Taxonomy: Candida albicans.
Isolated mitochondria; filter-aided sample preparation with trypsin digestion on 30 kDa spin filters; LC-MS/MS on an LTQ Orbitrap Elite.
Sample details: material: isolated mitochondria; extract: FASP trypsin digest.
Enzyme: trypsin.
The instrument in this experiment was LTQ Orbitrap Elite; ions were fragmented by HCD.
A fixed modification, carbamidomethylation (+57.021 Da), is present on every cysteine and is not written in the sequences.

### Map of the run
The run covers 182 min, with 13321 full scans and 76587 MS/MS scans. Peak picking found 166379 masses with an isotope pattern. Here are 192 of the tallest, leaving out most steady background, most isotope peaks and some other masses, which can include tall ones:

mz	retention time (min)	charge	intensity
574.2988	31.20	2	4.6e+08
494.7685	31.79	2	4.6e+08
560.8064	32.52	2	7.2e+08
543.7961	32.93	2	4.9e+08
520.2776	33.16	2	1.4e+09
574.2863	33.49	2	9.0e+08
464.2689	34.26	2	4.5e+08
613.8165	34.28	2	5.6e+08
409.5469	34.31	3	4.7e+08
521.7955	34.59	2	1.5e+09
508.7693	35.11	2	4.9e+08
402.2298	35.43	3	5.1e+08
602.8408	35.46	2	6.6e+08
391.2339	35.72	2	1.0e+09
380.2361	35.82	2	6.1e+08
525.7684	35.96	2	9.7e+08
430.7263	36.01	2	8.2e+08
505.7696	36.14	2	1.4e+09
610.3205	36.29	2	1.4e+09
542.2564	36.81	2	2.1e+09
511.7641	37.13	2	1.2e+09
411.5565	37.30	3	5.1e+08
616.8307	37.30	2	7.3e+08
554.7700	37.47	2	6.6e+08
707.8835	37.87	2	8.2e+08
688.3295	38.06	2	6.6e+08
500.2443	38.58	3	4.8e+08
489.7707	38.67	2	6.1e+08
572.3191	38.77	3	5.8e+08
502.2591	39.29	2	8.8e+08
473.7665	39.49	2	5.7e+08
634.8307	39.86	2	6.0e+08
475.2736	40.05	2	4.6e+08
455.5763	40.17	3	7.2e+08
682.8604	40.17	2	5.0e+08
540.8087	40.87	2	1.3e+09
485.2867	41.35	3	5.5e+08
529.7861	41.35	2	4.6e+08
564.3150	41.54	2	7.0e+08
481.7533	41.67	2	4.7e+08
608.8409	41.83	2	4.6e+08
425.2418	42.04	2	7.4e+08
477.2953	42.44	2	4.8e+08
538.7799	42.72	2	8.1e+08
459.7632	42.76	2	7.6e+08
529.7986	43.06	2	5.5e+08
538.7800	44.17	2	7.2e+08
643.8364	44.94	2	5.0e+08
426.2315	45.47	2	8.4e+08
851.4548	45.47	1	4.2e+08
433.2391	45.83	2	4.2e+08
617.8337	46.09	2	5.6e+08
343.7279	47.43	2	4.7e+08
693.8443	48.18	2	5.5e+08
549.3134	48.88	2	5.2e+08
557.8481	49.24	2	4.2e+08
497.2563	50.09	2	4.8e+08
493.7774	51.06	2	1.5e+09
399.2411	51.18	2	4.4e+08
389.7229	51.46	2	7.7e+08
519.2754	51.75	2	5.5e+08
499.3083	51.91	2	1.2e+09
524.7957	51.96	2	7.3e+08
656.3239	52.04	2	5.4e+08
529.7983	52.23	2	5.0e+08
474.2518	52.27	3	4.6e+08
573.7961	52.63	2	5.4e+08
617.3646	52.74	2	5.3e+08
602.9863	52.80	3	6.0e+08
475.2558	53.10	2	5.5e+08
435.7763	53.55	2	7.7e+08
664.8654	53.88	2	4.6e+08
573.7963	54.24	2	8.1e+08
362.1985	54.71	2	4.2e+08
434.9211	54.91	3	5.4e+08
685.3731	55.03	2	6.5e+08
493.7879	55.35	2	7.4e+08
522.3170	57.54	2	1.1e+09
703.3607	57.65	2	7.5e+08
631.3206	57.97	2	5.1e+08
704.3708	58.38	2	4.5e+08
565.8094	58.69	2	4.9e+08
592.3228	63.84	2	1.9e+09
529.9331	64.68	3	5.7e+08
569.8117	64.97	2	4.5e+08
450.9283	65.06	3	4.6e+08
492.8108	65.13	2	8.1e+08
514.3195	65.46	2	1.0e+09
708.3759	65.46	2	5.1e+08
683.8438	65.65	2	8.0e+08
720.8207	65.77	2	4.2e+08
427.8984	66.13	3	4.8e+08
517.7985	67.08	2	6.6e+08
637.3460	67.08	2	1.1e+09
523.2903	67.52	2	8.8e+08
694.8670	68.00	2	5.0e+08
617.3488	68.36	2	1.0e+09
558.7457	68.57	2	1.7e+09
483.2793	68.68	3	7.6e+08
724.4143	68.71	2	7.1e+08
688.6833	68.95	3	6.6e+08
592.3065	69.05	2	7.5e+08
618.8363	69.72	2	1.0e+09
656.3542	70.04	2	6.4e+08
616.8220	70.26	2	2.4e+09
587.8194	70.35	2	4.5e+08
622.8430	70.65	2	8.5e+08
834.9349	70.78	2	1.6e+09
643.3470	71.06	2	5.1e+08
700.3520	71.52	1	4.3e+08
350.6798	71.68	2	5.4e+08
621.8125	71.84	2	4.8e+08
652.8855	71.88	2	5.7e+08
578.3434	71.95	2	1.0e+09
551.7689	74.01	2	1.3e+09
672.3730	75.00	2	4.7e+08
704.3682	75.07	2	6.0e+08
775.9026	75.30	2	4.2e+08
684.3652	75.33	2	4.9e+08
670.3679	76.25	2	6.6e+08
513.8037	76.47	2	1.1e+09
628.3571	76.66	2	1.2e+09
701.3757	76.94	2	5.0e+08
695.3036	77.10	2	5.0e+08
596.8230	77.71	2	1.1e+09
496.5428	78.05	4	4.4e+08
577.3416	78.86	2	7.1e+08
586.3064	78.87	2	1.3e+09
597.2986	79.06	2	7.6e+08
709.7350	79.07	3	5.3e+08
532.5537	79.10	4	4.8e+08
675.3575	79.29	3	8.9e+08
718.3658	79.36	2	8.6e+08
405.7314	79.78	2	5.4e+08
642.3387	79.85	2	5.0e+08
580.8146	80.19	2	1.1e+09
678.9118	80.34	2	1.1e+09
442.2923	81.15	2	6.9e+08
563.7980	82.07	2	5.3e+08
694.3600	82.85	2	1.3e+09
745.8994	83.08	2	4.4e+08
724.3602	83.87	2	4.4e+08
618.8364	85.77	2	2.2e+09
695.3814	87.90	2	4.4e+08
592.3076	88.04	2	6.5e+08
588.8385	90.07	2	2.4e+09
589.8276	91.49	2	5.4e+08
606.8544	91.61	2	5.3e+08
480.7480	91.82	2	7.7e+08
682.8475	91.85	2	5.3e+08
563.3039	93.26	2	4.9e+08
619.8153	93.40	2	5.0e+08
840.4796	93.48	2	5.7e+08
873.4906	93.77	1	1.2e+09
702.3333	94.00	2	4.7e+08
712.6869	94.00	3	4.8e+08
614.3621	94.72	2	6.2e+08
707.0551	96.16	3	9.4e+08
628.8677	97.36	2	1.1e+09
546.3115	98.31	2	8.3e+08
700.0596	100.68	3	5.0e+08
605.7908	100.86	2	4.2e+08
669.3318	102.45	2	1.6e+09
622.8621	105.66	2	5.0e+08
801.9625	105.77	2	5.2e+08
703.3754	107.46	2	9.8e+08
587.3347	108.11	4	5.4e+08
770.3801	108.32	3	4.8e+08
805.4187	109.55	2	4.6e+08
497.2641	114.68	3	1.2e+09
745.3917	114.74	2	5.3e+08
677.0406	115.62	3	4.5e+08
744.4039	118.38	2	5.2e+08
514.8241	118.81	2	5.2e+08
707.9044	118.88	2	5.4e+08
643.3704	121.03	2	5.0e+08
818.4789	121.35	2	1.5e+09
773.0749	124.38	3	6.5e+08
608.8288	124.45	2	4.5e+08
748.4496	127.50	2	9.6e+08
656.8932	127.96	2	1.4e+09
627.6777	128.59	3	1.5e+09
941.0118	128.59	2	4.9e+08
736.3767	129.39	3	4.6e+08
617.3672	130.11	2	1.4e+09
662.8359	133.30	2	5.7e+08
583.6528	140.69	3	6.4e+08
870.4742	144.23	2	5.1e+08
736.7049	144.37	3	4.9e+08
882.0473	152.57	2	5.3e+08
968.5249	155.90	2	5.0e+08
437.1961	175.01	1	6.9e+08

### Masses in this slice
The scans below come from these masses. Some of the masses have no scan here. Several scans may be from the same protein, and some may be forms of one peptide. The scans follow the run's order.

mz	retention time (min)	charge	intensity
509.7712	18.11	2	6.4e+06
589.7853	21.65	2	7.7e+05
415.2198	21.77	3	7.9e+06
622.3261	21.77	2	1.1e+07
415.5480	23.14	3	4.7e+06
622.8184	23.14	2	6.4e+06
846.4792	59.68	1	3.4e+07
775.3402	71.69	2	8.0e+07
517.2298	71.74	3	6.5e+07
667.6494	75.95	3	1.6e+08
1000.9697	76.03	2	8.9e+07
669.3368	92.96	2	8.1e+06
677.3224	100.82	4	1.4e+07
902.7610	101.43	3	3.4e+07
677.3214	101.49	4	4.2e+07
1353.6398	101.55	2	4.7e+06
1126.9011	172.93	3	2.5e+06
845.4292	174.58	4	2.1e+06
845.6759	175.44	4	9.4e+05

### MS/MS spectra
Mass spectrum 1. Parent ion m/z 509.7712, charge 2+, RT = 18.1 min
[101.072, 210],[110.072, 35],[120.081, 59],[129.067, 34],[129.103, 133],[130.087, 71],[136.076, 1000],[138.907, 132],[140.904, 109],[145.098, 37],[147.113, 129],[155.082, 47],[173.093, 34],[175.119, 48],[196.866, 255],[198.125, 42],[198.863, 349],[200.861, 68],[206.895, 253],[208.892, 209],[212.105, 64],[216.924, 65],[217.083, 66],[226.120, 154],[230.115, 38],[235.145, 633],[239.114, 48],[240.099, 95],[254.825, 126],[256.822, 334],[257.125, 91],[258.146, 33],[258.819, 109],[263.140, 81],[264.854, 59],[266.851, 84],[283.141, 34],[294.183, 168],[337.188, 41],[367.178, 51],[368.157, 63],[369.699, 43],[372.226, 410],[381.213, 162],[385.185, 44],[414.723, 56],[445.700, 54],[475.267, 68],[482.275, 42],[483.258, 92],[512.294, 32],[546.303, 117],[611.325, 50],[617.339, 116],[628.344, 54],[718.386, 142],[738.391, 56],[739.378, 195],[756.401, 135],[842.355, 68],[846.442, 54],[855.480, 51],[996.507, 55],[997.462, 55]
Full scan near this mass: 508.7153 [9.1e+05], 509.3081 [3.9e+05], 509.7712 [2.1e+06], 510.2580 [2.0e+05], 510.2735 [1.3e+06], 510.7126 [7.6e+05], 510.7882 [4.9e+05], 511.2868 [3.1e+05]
Candidate: ATQTAASAAAR, probability 90%
Matched peaks:
- 101.072: immonium Q
- 145.098: a2
- 155.082: b2-H2O
- 173.093: b2
- 175.119: y1
- 283.141: b3-H2O
- 414.723: y9-H2O²⁺
- 475.267: y5
- 546.303: y6
- 617.339: y7
- 718.386: y8
- 846.442: y9

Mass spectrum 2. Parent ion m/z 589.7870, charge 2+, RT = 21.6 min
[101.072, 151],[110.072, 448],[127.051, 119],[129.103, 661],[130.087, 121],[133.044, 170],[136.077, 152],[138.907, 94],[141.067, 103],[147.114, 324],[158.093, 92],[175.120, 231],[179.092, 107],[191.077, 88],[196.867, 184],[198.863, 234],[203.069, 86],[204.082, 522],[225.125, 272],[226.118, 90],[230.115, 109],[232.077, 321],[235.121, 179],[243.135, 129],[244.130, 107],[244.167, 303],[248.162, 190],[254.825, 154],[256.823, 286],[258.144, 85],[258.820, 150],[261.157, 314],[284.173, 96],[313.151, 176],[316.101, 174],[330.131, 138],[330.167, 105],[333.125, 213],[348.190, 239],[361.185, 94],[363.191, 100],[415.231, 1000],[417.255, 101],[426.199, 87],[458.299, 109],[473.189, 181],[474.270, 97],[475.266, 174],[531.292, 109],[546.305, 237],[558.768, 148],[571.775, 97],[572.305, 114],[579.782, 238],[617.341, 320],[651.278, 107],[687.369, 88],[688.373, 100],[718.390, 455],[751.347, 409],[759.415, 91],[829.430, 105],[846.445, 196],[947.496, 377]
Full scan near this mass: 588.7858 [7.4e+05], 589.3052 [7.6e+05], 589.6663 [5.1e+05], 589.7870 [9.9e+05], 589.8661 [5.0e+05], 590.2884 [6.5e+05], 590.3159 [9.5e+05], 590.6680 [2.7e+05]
Relative to scan 1, this peptide measures about 160.03 Da heavier. Shared peaks include that scan's y1, y5, y6, y7, y8 and y9. Moved by the same mass: scan 1's b2 to 333.125 (b3 here).
Candidate: CATQTAASAAAR, probability 99%
Matched peaks:
- 101.072: immonium Q
- 133.044: a1
- 158.093: y1-NH3
- 175.120: y1
- 204.082: a2
- 226.118: TAA-H2O internal
- 230.115: AAS internal
- 232.077: b2
- 244.130: TAA internal
- 333.125: b3
- 475.266: y5
- 546.305: y6
- 617.341: y7
- 718.390: y8
- 829.430: y9-NH3
- 846.445: y9
- 947.496: y10

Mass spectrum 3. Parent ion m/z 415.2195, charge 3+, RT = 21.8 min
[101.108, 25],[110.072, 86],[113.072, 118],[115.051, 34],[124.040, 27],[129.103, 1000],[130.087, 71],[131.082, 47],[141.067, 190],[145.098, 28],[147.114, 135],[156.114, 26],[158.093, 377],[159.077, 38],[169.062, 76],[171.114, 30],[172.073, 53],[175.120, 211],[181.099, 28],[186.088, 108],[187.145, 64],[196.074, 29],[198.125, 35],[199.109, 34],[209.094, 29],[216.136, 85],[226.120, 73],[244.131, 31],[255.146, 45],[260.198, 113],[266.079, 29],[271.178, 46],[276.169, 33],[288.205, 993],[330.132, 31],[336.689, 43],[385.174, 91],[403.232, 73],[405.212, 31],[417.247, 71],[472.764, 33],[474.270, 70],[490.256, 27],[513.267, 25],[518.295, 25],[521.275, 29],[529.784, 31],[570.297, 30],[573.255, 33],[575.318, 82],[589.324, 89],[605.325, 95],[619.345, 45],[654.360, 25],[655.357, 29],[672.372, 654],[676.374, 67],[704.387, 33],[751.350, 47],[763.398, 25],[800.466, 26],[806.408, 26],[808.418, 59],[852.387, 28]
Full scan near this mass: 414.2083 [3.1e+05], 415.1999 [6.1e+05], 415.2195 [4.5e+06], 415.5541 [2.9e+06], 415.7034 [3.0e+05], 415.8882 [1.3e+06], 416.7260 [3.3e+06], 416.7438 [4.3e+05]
Candidate: NANGSKPTADIR, probability 99%
Matched peaks:
- 101.108: immonium K
- 158.093: a2
- 169.062: b2-NH3
- 171.114: PT-CO internal
- 172.073: NG internal
- 175.120: y1
- 181.099: PT-H2O internal
- 186.088: b2
- 198.125: SK-H2O internal
- 199.109: PT internal
- 216.136: SK internal
- 271.178: y2-NH3
- 288.205: y2
- 336.689: y6²⁺
- 385.174: PTAD internal
- 403.232: y3
- 472.764: y9²⁺
- 474.270: y4
- 521.275: y10-NH3²⁺
- 529.784: y10²⁺
- 575.318: y5
- 654.360: y6-H2O
- 672.372: y6
- 800.466: y7

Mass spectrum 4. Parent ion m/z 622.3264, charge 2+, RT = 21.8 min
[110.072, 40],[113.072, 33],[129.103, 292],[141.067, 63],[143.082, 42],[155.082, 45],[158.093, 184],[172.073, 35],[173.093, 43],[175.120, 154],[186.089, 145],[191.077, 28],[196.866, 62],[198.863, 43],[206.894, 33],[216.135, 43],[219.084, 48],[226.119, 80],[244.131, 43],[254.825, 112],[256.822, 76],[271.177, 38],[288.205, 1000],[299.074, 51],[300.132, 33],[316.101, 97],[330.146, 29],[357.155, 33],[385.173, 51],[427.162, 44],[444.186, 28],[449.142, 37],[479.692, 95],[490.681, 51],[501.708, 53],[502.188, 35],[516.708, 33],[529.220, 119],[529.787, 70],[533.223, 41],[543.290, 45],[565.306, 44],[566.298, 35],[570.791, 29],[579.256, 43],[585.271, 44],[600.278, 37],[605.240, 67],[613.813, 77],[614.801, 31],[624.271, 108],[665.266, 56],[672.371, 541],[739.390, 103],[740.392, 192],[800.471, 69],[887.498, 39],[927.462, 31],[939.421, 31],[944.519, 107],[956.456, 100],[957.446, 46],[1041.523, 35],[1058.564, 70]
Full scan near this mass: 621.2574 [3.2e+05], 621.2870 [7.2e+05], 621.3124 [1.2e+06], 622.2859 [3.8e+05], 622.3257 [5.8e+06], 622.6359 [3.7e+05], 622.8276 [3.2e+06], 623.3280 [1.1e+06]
Same neutral mass as scan 3, at another charge and at about the same time. The peaks in common include that scan's b2, y1, y2, y6, y7 and y10²⁺.
Candidate: NANGSKPTADIR, probability 99%
Matched peaks:
- 155.082: TA-H2O internal
- 158.093: a2
- 172.073: NG internal
- 173.093: TA internal
- 175.120: y1
- 186.089: b2
- 216.135: SK internal
- 271.177: y2-NH3
- 288.205: y2
- 300.132: b3
- 330.146: ANGS internal
- 357.155: b4
- 385.173: PTAD internal
- 427.162: b5-NH3
- 444.186: b5
- 529.787: y10²⁺
- 565.306: y11²⁺
- 613.813: precursor-NH3²⁺
- 672.371: y6
- 800.471: y7
- 887.498: y8
- 939.421: b10-NH3
- 944.519: y9
- 956.456: b10
- 1058.564: y10

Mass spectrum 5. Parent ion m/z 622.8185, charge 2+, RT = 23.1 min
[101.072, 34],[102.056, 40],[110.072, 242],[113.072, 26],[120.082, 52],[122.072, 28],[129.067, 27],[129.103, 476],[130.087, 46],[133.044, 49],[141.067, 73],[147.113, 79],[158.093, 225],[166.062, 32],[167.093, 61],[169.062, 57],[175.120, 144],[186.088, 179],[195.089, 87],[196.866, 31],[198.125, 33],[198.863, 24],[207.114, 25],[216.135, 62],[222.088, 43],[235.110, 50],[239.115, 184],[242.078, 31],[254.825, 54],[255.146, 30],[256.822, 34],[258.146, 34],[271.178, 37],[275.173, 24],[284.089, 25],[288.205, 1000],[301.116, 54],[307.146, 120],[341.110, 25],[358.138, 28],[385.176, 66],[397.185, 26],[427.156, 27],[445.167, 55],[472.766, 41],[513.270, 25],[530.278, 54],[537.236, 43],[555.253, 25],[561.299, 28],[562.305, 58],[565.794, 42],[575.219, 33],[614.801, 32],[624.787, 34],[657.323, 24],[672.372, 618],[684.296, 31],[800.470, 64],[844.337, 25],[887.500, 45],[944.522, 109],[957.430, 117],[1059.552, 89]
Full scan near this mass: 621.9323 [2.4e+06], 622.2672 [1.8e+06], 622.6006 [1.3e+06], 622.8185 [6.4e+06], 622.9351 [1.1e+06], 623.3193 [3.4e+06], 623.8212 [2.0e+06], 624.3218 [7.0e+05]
Against scan 4, this peptide measures about 0.98 Da heavier. Recurring here: that scan's b2, y1, y2, y6, y7, y8 and y9. Moved by the same mass: that scan's b3 to 301.116, b4 to 358.138, b5 to 445.167, b10 to 957.430, y10 to 1059.552.
Candidate: NAN(deam)GSKPTADIR, probability 99%
Matched peaks:
- 158.093: a2
- 169.062: b2-NH3
- 175.120: y1
- 186.088: b2
- 198.125: SK-H2O internal
- 216.135: SK internal
- 271.178: y2-NH3
- 284.089: b3-NH3
- 288.205: y2
- 301.116: b3
- 341.110: b4-NH3
- 358.138: b4
- 385.176: PTAD internal
- 427.156: b5-H2O
- 445.167: b5
- 472.766: y9²⁺
- 530.278: y10²⁺
- 555.253: b6-H2O
- 565.794: y11²⁺
- 672.372: y6
- 800.470: y7
- 887.500: y8
- 944.522: y9
- 957.430: b10
- 1059.552: y10

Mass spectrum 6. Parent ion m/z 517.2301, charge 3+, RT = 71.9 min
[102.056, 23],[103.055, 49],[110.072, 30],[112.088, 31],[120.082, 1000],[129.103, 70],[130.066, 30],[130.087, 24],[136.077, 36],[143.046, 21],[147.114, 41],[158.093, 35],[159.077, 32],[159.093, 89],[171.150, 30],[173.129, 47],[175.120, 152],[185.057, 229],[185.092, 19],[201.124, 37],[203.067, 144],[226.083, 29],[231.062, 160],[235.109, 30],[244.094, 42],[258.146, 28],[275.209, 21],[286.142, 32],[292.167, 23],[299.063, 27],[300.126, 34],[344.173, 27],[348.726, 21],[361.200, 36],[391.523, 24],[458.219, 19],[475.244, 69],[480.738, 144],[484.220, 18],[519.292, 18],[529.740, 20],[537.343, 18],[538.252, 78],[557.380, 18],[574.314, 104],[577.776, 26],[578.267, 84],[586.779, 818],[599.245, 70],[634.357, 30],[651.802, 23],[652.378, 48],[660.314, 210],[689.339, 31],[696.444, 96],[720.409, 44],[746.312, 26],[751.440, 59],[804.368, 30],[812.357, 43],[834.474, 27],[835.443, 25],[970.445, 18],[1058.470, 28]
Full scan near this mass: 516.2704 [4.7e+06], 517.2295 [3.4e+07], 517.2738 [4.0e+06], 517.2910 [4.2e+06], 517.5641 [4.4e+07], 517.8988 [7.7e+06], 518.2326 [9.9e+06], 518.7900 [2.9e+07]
Candidate: DDFPDRDDVNWR, probability 99%
Matched peaks:
- 112.088: immonium R-NH3
- 120.082: immonium F
- 158.093: y1-NH3
- 159.093: immonium W
- 175.120: y1
- 203.067: a2
- 231.062: b2
- 344.173: y2-NH3
- 361.200: y2
- 391.523: y9³⁺
- 458.219: y3-NH3
- 475.244: y3
- 480.738: y7²⁺
- 484.220: PDRD internal
- 529.740: y8-NH3²⁺
- 538.252: y8²⁺
- 574.314: y4
- 577.776: y9-H2O²⁺
- 578.267: y9-NH3²⁺
- 586.779: y9²⁺
- 599.245: PDRDD internal
- 651.802: y10-NH3²⁺
- 660.314: y10²⁺
- 689.339: y5
- 746.312: b6
- 804.368: y6
- 1058.470: y8-NH3

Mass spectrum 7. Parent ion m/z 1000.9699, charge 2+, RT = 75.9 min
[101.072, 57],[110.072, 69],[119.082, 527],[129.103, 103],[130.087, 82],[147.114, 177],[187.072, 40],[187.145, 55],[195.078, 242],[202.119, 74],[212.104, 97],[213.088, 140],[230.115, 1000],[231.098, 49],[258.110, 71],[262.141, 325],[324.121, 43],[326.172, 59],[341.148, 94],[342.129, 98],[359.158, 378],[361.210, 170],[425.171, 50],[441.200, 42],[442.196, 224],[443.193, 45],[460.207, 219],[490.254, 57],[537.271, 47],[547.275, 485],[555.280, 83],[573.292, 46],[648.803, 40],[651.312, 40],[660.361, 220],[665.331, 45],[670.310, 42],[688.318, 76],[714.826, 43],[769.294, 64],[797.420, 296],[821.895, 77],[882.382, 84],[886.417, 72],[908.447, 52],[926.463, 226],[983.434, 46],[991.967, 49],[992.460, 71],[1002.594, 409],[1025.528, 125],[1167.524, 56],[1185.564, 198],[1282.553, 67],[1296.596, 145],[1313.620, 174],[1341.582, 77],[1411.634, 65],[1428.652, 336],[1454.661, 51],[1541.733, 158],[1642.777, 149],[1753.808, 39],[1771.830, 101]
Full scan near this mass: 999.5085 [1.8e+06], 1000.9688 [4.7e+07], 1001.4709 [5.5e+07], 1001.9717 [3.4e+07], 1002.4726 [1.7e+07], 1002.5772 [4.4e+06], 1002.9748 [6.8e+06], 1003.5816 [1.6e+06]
Candidate: TQETLDQCVEHIGEVDK, probability 99%
Matched peaks:
- 101.072: immonium Q
- 110.072: immonium H
- 129.103: y1-H2O
- 130.087: y1-NH3
- 147.114: y1
- 187.072: GE internal
- 202.119: a2
- 212.104: b2-H2O
- 213.088: b2-NH3
- 230.115: b2
- 231.098: ET internal
- 258.110: QE internal
- 262.141: y2
- 341.148: b3-H2O
- 342.129: b3-NH3
- 359.158: b3
- 361.210: y3
- 442.196: b4-H2O
- 460.207: b4
- 490.254: y4
- 547.275: y5
- 555.280: b5-H2O
- 573.292: b5
- 648.803: y11-NH3²⁺
- 660.361: y6
- 670.310: b6-H2O
- 688.318: b6
- 714.826: y12²⁺
- 797.420: y7
- 821.895: y14²⁺
- 886.417: y15²⁺
- 908.447: y8-H2O
- 926.463: y8
- 991.967: precursor-H2O²⁺
- 992.460: precursor-NH3²⁺
- 1025.528: y9
- 1185.564: y10
- 1296.596: y11-NH3
- 1313.620: y11
- 1341.582: b11
- 1411.634: y12-NH3
- 1428.652: y12
- 1454.661: b12
- 1541.733: y13
- 1642.777: y14
- 1753.808: y15-H2O
- 1771.830: y15

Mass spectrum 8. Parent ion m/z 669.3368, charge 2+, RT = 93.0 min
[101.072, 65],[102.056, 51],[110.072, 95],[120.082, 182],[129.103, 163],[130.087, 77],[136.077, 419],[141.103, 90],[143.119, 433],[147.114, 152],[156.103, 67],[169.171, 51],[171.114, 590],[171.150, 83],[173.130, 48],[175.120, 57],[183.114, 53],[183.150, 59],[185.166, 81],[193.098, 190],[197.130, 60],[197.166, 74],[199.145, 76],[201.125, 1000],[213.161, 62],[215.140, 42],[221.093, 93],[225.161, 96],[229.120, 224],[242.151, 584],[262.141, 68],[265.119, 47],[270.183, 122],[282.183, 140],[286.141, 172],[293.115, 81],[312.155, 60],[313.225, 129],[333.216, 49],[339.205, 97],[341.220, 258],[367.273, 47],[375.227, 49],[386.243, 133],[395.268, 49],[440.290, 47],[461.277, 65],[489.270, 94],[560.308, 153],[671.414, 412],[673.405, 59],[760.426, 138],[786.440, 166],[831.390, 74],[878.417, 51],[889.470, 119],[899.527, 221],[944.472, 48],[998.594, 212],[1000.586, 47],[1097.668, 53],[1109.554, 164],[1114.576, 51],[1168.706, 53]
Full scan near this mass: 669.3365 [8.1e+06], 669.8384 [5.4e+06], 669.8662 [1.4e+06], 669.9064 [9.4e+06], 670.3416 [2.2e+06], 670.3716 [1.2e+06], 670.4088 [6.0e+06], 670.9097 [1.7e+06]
Candidate: DIGYESIANLDK, probability 99%
Matched peaks:
- 102.056: immonium E
- 129.103: y1-H2O
- 130.087: y1-NH3
- 136.077: immonium Y
- 147.114: y1
- 201.125: a2
- 229.120: b2
- 262.141: y2
- 286.141: b3
- 375.227: y3
- 489.270: y4
- 560.308: y5
- 760.426: y7
- 831.390: b8-H2O
- 889.470: y8
- 1109.554: y10
Likely also present: AVAVVIDPIQSVK (2+, m/z 669.91): b2 171.114, b3 242.151, y3 333.216, b4 341.220, b5 440.290, y4 461.277, y6 671.414, y7 786.440, y8 899.527, y9 998.594, y10 1097.668, y11 1168.706

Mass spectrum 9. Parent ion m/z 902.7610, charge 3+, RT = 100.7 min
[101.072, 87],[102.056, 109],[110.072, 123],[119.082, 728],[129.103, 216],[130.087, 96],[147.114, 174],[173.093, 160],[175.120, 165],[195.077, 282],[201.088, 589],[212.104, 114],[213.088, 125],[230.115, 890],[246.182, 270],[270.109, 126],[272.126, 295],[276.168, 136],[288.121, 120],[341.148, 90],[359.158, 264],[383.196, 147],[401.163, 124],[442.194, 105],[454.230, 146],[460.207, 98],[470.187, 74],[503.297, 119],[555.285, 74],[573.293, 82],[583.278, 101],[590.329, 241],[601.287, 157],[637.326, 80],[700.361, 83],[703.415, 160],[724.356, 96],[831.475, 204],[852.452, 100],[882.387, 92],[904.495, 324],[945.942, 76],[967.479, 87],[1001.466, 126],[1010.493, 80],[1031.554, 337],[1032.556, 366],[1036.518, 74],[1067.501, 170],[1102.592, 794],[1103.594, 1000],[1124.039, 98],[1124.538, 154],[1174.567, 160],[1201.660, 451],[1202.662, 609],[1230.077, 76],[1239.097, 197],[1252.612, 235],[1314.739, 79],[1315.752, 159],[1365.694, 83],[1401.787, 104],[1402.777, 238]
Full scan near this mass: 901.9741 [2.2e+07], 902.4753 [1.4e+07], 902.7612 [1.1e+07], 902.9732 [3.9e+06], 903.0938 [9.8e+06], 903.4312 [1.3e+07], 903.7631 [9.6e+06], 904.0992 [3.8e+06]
Relative to scan 7, the neutral mass is about 705.34 Da heavier. The peaks in common include scan 7's b2, b3, b4, b5 and y1. Moved by the same mass, divided by the ion's charge: that scan's y2 to 967.479 (y8 here), y5 to 1252.612 (y11 here), y6 to 1365.694 (y12 here), y12²⁺ to 1067.501 (y18²⁺ here), y14²⁺ to 1174.567 (y20²⁺ here).
Candidate: TQETLDQCVEHIGEVDKSFEDVK, probability 99%
Matched peaks:
- 101.072: immonium Q
- 102.056: immonium E
- 110.072: immonium H
- 129.103: y1-H2O
- 130.087: y1-NH3
- 147.114: y1
- 212.104: b2-H2O
- 213.088: b2-NH3
- 230.115: b2
- 246.182: y2
- 341.148: b3-H2O
- 359.158: b3
- 442.194: b4-H2O
- 460.207: b4
- 555.285: b5-H2O
- 573.293: b5
- 637.326: y5
- 724.356: y6
- 852.452: y7
- 967.479: y8
- 1001.466: y17-NH3²⁺
- 1067.501: y18²⁺
- 1124.039: y19²⁺
- 1124.538: y19²⁺+i
- 1174.567: y20²⁺
- 1230.077: y21-H2O²⁺
- 1239.097: y21²⁺
- 1252.612: y11
- 1365.694: y12

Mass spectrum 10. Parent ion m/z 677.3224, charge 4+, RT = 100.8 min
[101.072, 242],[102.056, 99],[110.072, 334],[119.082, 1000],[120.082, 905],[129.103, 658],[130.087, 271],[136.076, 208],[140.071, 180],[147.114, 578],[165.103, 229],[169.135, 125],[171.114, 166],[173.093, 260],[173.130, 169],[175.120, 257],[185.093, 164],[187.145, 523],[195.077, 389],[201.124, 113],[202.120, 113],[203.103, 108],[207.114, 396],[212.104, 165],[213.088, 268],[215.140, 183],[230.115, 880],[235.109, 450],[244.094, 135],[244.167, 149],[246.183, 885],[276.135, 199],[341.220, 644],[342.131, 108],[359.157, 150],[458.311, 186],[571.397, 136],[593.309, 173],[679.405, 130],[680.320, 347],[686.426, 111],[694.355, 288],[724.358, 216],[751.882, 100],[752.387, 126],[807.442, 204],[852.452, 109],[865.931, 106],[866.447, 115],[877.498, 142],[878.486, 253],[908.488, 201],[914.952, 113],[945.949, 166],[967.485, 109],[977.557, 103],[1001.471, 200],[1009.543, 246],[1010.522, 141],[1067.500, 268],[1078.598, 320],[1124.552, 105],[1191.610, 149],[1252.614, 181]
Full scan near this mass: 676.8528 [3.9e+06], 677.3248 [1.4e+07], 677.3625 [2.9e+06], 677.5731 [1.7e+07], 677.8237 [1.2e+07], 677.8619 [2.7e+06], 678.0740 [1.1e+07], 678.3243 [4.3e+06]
The same neutral mass as scan 9, in a different charge state and at about the same time. The peaks in common include that scan's b3, y1, y2, y6, y7, y8, y11 and y18²⁺.
Candidate: TQETLDQCVEHIGEVDKSFEDVK, probability 99%
Matched peaks:
- 101.072: immonium Q
- 102.056: immonium E
- 110.072: immonium H
- 120.082: immonium F
- 129.103: y1-H2O
- 130.087: y1-NH3
- 147.114: y1
- 202.120: a2
- 212.104: b2-H2O
- 213.088: b2-NH3
- 230.115: b2
- 246.183: y2
- 342.131: b3-NH3
- 359.157: b3
- 724.358: y6
- 751.882: y13²⁺
- 752.387: y13²⁺+i
- 852.452: y7
- 865.931: y15²⁺
- 945.949: y16²⁺
- 967.485: y8
- 1001.471: y17-NH3²⁺
- 1067.500: y18²⁺
- 1252.614: y11

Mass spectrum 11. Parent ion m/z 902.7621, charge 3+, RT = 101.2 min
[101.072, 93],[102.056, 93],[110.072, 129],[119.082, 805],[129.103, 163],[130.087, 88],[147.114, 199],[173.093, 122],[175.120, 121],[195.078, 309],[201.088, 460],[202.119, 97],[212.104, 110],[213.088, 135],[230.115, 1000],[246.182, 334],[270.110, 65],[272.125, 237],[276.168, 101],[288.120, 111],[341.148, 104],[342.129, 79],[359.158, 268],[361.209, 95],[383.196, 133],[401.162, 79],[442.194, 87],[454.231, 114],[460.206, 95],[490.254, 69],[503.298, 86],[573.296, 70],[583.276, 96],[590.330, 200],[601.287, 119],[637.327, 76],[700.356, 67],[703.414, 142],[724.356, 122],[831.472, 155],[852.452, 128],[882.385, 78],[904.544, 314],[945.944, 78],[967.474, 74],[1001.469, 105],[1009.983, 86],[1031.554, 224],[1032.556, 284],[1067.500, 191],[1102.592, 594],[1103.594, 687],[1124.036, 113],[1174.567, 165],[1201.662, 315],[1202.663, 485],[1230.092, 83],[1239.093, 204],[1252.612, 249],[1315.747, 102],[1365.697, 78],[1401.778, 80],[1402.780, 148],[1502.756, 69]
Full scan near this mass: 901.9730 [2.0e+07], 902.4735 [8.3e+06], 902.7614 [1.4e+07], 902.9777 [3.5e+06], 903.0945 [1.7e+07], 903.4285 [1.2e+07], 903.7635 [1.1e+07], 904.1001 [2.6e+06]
Same precursor as scan 9. The peaks in common include that scan's y7, y8, y11, y12, y18²⁺, y19²⁺, y20²⁺ and y21²⁺.
Candidate: TQETLDQCVEHIGEVDKSFEDVK, probability 99%
Matched peaks:
- 101.072: immonium Q
- 102.056: immonium E
- 110.072: immonium H
- 129.103: y1-H2O
- 130.087: y1-NH3
- 147.114: y1
- 202.119: a2
- 212.104: b2-H2O
- 213.088: b2-NH3
- 230.115: b2
- 246.182: y2
- 341.148: b3-H2O
- 342.129: b3-NH3
- 359.158: b3
- 361.209: y3
- 442.194: b4-H2O
- 460.206: b4
- 490.254: y4
- 573.296: b5
- 637.327: y5
- 724.356: y6
- 852.452: y7
- 967.474: y8
- 1001.469: y17-NH3²⁺
- 1009.983: y17²⁺
- 1067.500: y18²⁺
- 1124.036: y19²⁺
- 1174.567: y20²⁺
- 1239.093: y21²⁺
- 1252.612: y11
- 1365.697: y12
- 1502.756: y13

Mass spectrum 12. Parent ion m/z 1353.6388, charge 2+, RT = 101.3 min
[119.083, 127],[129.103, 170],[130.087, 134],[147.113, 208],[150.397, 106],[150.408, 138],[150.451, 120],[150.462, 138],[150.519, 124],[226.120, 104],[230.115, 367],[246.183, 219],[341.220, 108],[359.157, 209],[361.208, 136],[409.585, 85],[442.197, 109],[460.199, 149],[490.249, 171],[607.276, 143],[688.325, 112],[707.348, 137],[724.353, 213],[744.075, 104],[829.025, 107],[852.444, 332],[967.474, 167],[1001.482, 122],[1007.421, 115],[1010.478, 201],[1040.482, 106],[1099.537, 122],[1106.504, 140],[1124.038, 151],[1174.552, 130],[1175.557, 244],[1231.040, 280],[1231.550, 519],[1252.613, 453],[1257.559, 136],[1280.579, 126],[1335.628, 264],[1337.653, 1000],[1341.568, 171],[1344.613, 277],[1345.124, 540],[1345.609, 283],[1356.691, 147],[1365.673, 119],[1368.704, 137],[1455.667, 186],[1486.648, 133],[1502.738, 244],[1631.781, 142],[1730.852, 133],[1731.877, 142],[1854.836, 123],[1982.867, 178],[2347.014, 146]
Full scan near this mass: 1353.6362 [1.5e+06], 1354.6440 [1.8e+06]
The same neutral mass as scan 11, at another charge and at about the same time. Shared peaks include scan 11's y6, y7, y8, y11, y12, y13, y19²⁺ and y20²⁺.
Candidate: TQETLDQCVEHIGEVDKSFEDVK, probability 99%
Matched peaks:
- 129.103: y1-H2O
- 130.087: y1-NH3
- 147.113: y1
- 230.115: b2
- 246.183: y2
- 359.157: b3
- 361.208: y3
- 442.197: b4-H2O
- 460.199: b4
- 490.249: y4
- 688.325: b6
- 724.353: y6
- 852.444: y7
- 967.474: y8
- 1001.482: y17-NH3²⁺
- 1124.038: y19²⁺
- 1174.552: y20²⁺
- 1231.040: b21²⁺
- 1231.550: b21²⁺+i
- 1252.613: y11
- 1280.579: b22²⁺
- 1341.568: b11
- 1344.613: precursor-H2O²⁺
- 1345.124: precursor-NH3²⁺
- 1365.673: y12
- 1502.738: y13
- 1631.781: y14
- 1730.852: y15
- 1854.836: b16

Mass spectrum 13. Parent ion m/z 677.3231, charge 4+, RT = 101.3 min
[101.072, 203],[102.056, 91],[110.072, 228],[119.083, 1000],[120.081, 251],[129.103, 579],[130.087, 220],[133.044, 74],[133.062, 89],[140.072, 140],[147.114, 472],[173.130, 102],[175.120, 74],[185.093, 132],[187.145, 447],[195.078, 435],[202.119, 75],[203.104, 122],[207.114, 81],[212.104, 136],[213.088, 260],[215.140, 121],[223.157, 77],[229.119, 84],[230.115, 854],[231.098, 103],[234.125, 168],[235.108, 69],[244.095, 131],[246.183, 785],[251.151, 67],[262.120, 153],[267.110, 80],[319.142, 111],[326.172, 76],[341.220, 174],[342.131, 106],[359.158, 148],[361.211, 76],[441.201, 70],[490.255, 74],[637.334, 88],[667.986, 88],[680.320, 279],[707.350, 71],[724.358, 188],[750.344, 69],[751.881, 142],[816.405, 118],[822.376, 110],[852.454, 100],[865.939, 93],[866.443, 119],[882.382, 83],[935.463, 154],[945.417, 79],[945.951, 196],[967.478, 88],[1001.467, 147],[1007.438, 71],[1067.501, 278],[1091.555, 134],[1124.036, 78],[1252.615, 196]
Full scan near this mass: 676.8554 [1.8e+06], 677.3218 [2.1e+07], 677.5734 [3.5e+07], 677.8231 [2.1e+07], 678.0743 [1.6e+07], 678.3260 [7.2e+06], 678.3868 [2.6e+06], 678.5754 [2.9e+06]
The same neutral mass as scan 12, in a different charge state and at about the same time. The peaks in common include scan 12's y2, y3, y4, y6, y7, y8, y11 and y19²⁺.
Candidate: TQETLDQCVEHIGEVDKSFEDVK, probability 99%
Matched peaks:
- 101.072: immonium Q
- 102.056: immonium E
- 110.072: immonium H
- 120.081: immonium F
- 129.103: y1-H2O
- 130.087: y1-NH3
- 133.044: immonium C(cam)
- 147.114: y1
- 187.145: TL-CO internal
- 202.119: a2
- 203.104: ET-CO internal
- 207.114: SF-CO internal
- 212.104: b2-H2O
- 213.088: b2-NH3
- 215.140: TL internal
- 223.157: HI-CO internal
- 229.119: LD internal
- 230.115: b2
- 231.098: ET internal
- 235.108: SF internal
- 244.095: DQ internal
- 246.183: y2
- 251.151: HI internal
- 267.110: EH internal
- 342.131: b3-NH3
- 359.158: b3
- 361.211: y3
- 490.255: y4
- 724.358: y6
- 751.881: y13²⁺
- 816.405: y14²⁺
- 852.454: y7
- 865.939: y15²⁺
- 866.443: y15²⁺+i
- 945.951: y16²⁺
- 967.478: y8
- 1001.467: y17-NH3²⁺
- 1067.501: y18²⁺
- 1124.036: y19²⁺
- 1252.615: y11
Likely also present: NFGVLDQFEQR (2+, m/z 676.84): y1 175.120, b2 262.120, b3 319.142, y5 707.350, y6 822.376, y7 935.463, y9 1091.555

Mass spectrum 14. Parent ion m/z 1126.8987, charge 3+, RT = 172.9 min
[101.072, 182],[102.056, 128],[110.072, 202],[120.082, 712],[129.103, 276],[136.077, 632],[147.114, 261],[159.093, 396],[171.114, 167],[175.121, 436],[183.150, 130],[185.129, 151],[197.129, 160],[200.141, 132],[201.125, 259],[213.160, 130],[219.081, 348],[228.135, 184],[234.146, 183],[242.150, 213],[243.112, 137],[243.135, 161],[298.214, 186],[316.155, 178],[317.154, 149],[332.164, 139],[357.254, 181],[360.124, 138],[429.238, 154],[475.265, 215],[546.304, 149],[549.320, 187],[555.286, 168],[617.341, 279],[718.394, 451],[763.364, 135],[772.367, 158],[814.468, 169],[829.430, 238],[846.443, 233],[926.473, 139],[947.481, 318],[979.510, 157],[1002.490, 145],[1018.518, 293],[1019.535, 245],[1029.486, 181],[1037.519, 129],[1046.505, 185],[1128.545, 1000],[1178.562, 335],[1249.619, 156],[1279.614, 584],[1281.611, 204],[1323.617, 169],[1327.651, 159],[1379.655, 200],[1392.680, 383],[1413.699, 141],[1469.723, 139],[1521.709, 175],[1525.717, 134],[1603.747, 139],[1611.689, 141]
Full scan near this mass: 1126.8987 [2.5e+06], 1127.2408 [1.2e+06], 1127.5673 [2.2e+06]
Relative to scan 2, this peptide measures about 2200.11 Da heavier. Recurring here: scan 2's y1, y5, y6, y7, y8, y9 and y10.
Candidate: SMIWNSDLVETLELQNLLTCATQTAASAAAR, probability 90%
Matched peaks:
- 101.072: immonium Q
- 102.056: immonium E
- 159.093: immonium W
- 175.121: y1
- 219.081: b2
- 316.155: SDL internal
- 332.164: b3
- 475.265: y5
- 546.304: y6
- 617.341: y7
- 718.394: y8
- 829.430: y9-NH3
- 846.443: y9
- 947.481: y10
- 1018.518: y11
- 1029.486: b9-NH3
- 1046.505: b9
- 1178.562: y12
- 1279.614: y13
- 1392.680: y14

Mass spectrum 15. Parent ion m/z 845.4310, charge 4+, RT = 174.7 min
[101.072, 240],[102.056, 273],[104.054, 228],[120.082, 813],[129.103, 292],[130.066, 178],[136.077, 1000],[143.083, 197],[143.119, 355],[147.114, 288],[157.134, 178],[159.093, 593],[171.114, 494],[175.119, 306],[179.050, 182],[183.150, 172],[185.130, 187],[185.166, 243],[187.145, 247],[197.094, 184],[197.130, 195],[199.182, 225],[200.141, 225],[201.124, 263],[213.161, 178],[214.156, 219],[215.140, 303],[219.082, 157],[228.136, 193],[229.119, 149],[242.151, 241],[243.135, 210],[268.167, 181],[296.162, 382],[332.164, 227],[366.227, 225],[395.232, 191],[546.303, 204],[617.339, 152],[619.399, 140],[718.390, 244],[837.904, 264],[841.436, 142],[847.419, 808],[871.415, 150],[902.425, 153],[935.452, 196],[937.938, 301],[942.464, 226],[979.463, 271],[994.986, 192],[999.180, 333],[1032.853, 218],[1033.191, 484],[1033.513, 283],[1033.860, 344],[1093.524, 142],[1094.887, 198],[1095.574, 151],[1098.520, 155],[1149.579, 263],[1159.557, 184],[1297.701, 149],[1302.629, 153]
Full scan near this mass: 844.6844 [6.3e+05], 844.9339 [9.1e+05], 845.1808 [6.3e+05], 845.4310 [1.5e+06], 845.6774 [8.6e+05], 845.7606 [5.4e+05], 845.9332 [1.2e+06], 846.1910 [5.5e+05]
Same neutral mass as scan 14, at another charge, but 2 min later. Recurring here: scan 14's b2, b3, y1, y6, y7 and y8.
Candidate: SMIWNSDLVETLELQNLLTCATQTAASAAAR, probability 60%
Matched peaks:
- 101.072: immonium Q
- 102.056: immonium E
- 104.054: immonium M
- 159.093: immonium W
- 175.119: y1
- 219.082: b2
- 332.164: b3
- 546.303: y6
- 617.339: y7
- 718.390: y8

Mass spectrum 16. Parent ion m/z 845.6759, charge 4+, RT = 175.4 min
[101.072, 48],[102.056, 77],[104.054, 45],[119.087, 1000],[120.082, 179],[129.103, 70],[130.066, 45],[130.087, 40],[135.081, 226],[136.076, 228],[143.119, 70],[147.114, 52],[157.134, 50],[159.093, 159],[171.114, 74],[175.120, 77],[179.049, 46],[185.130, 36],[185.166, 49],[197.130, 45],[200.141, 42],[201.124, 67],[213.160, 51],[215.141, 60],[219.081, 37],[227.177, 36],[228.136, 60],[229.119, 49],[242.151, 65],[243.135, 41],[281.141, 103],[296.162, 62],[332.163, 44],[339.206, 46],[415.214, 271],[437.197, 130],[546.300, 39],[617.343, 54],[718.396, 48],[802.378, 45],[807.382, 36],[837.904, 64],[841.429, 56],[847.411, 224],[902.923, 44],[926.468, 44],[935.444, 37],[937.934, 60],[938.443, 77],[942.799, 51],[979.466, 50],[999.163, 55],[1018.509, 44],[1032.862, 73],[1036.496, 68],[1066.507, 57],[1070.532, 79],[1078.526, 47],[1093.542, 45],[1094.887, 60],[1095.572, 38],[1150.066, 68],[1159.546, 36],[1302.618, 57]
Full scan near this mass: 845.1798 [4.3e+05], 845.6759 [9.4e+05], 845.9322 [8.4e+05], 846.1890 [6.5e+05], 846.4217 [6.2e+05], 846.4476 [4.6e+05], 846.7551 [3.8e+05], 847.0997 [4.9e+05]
Candidate: SMIWNSDLVETLELQNLLTCATQTAASAAAR with an M+1 precursor, probability 45%; SMIWN(deam)SDLVETLELQNLLTCATQTAASAAAR, probability 5%; SMIWNSDLVETLELQN(deam)LLTCATQTAASAAAR, probability 5%
Matched peaks (best match):
- 101.072: immonium Q
- 102.056: immonium E
- 104.054: immonium M
- 159.093: immonium W
- 175.120: y1
- 219.081: b2
- 332.163: b3
- 415.214: y9-NH3²⁺
- 546.300: y6
- 617.343: y7
- 718.396: y8
- 1018.509: y11

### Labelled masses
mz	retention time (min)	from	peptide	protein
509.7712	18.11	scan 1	ATQTAASAAAR	SDH12
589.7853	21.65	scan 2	CATQTAASAAAR	SDH12
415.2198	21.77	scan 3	NANGSKPTADIR	SDH12
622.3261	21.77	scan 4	NANGSKPTADIR	SDH12
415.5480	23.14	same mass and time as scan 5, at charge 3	NAN(deam)GSKPTADIR	SDH12
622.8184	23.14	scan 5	NAN(deam)GSKPTADIR	SDH12
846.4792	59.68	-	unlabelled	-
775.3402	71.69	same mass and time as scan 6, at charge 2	DDFPDRDDVNWR	SDH12
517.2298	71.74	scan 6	DDFPDRDDVNWR	SDH12
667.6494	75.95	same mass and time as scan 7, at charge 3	TQETLDQCVEHIGEVDK	SDH12
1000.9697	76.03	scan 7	TQETLDQCVEHIGEVDK	SDH12
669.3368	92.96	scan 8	DIGYESIANLDK	SDH12
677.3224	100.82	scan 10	TQETLDQCVEHIGEVDKSFEDVK	SDH12
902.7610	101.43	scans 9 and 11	TQETLDQCVEHIGEVDKSFEDVK	SDH12
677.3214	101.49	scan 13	TQETLDQCVEHIGEVDKSFEDVK	SDH12
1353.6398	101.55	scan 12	TQETLDQCVEHIGEVDKSFEDVK	SDH12
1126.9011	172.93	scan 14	SMIWNSDLVETLELQNLLTCATQTAASAAAR	SDH12
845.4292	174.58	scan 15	SMIWNSDLVETLELQNLLTCATQTAASAAAR (uncertain)	SDH12, if the peptide is right
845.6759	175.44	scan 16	SMIWNSDLVETLELQNLLTCATQTAASAAAR with an M+1 precursor (only a guess)	SDH12, if the peptide is right

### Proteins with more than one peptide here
- Scans 1, 2, 3, 4, 5, 6, 7, 8, 9, 10, 11, 12, 13 and 14: 8 peptides of Succinate dehydrogenase [ubiquinone] flavoprotein subunit, mitochondrial (SDH12, Q5A1E8). These scans cover residues 481-492, 495-506, 522-544, 549-579 and 589-600 of its 641 residues. Scans 15 and 16 may belong here too.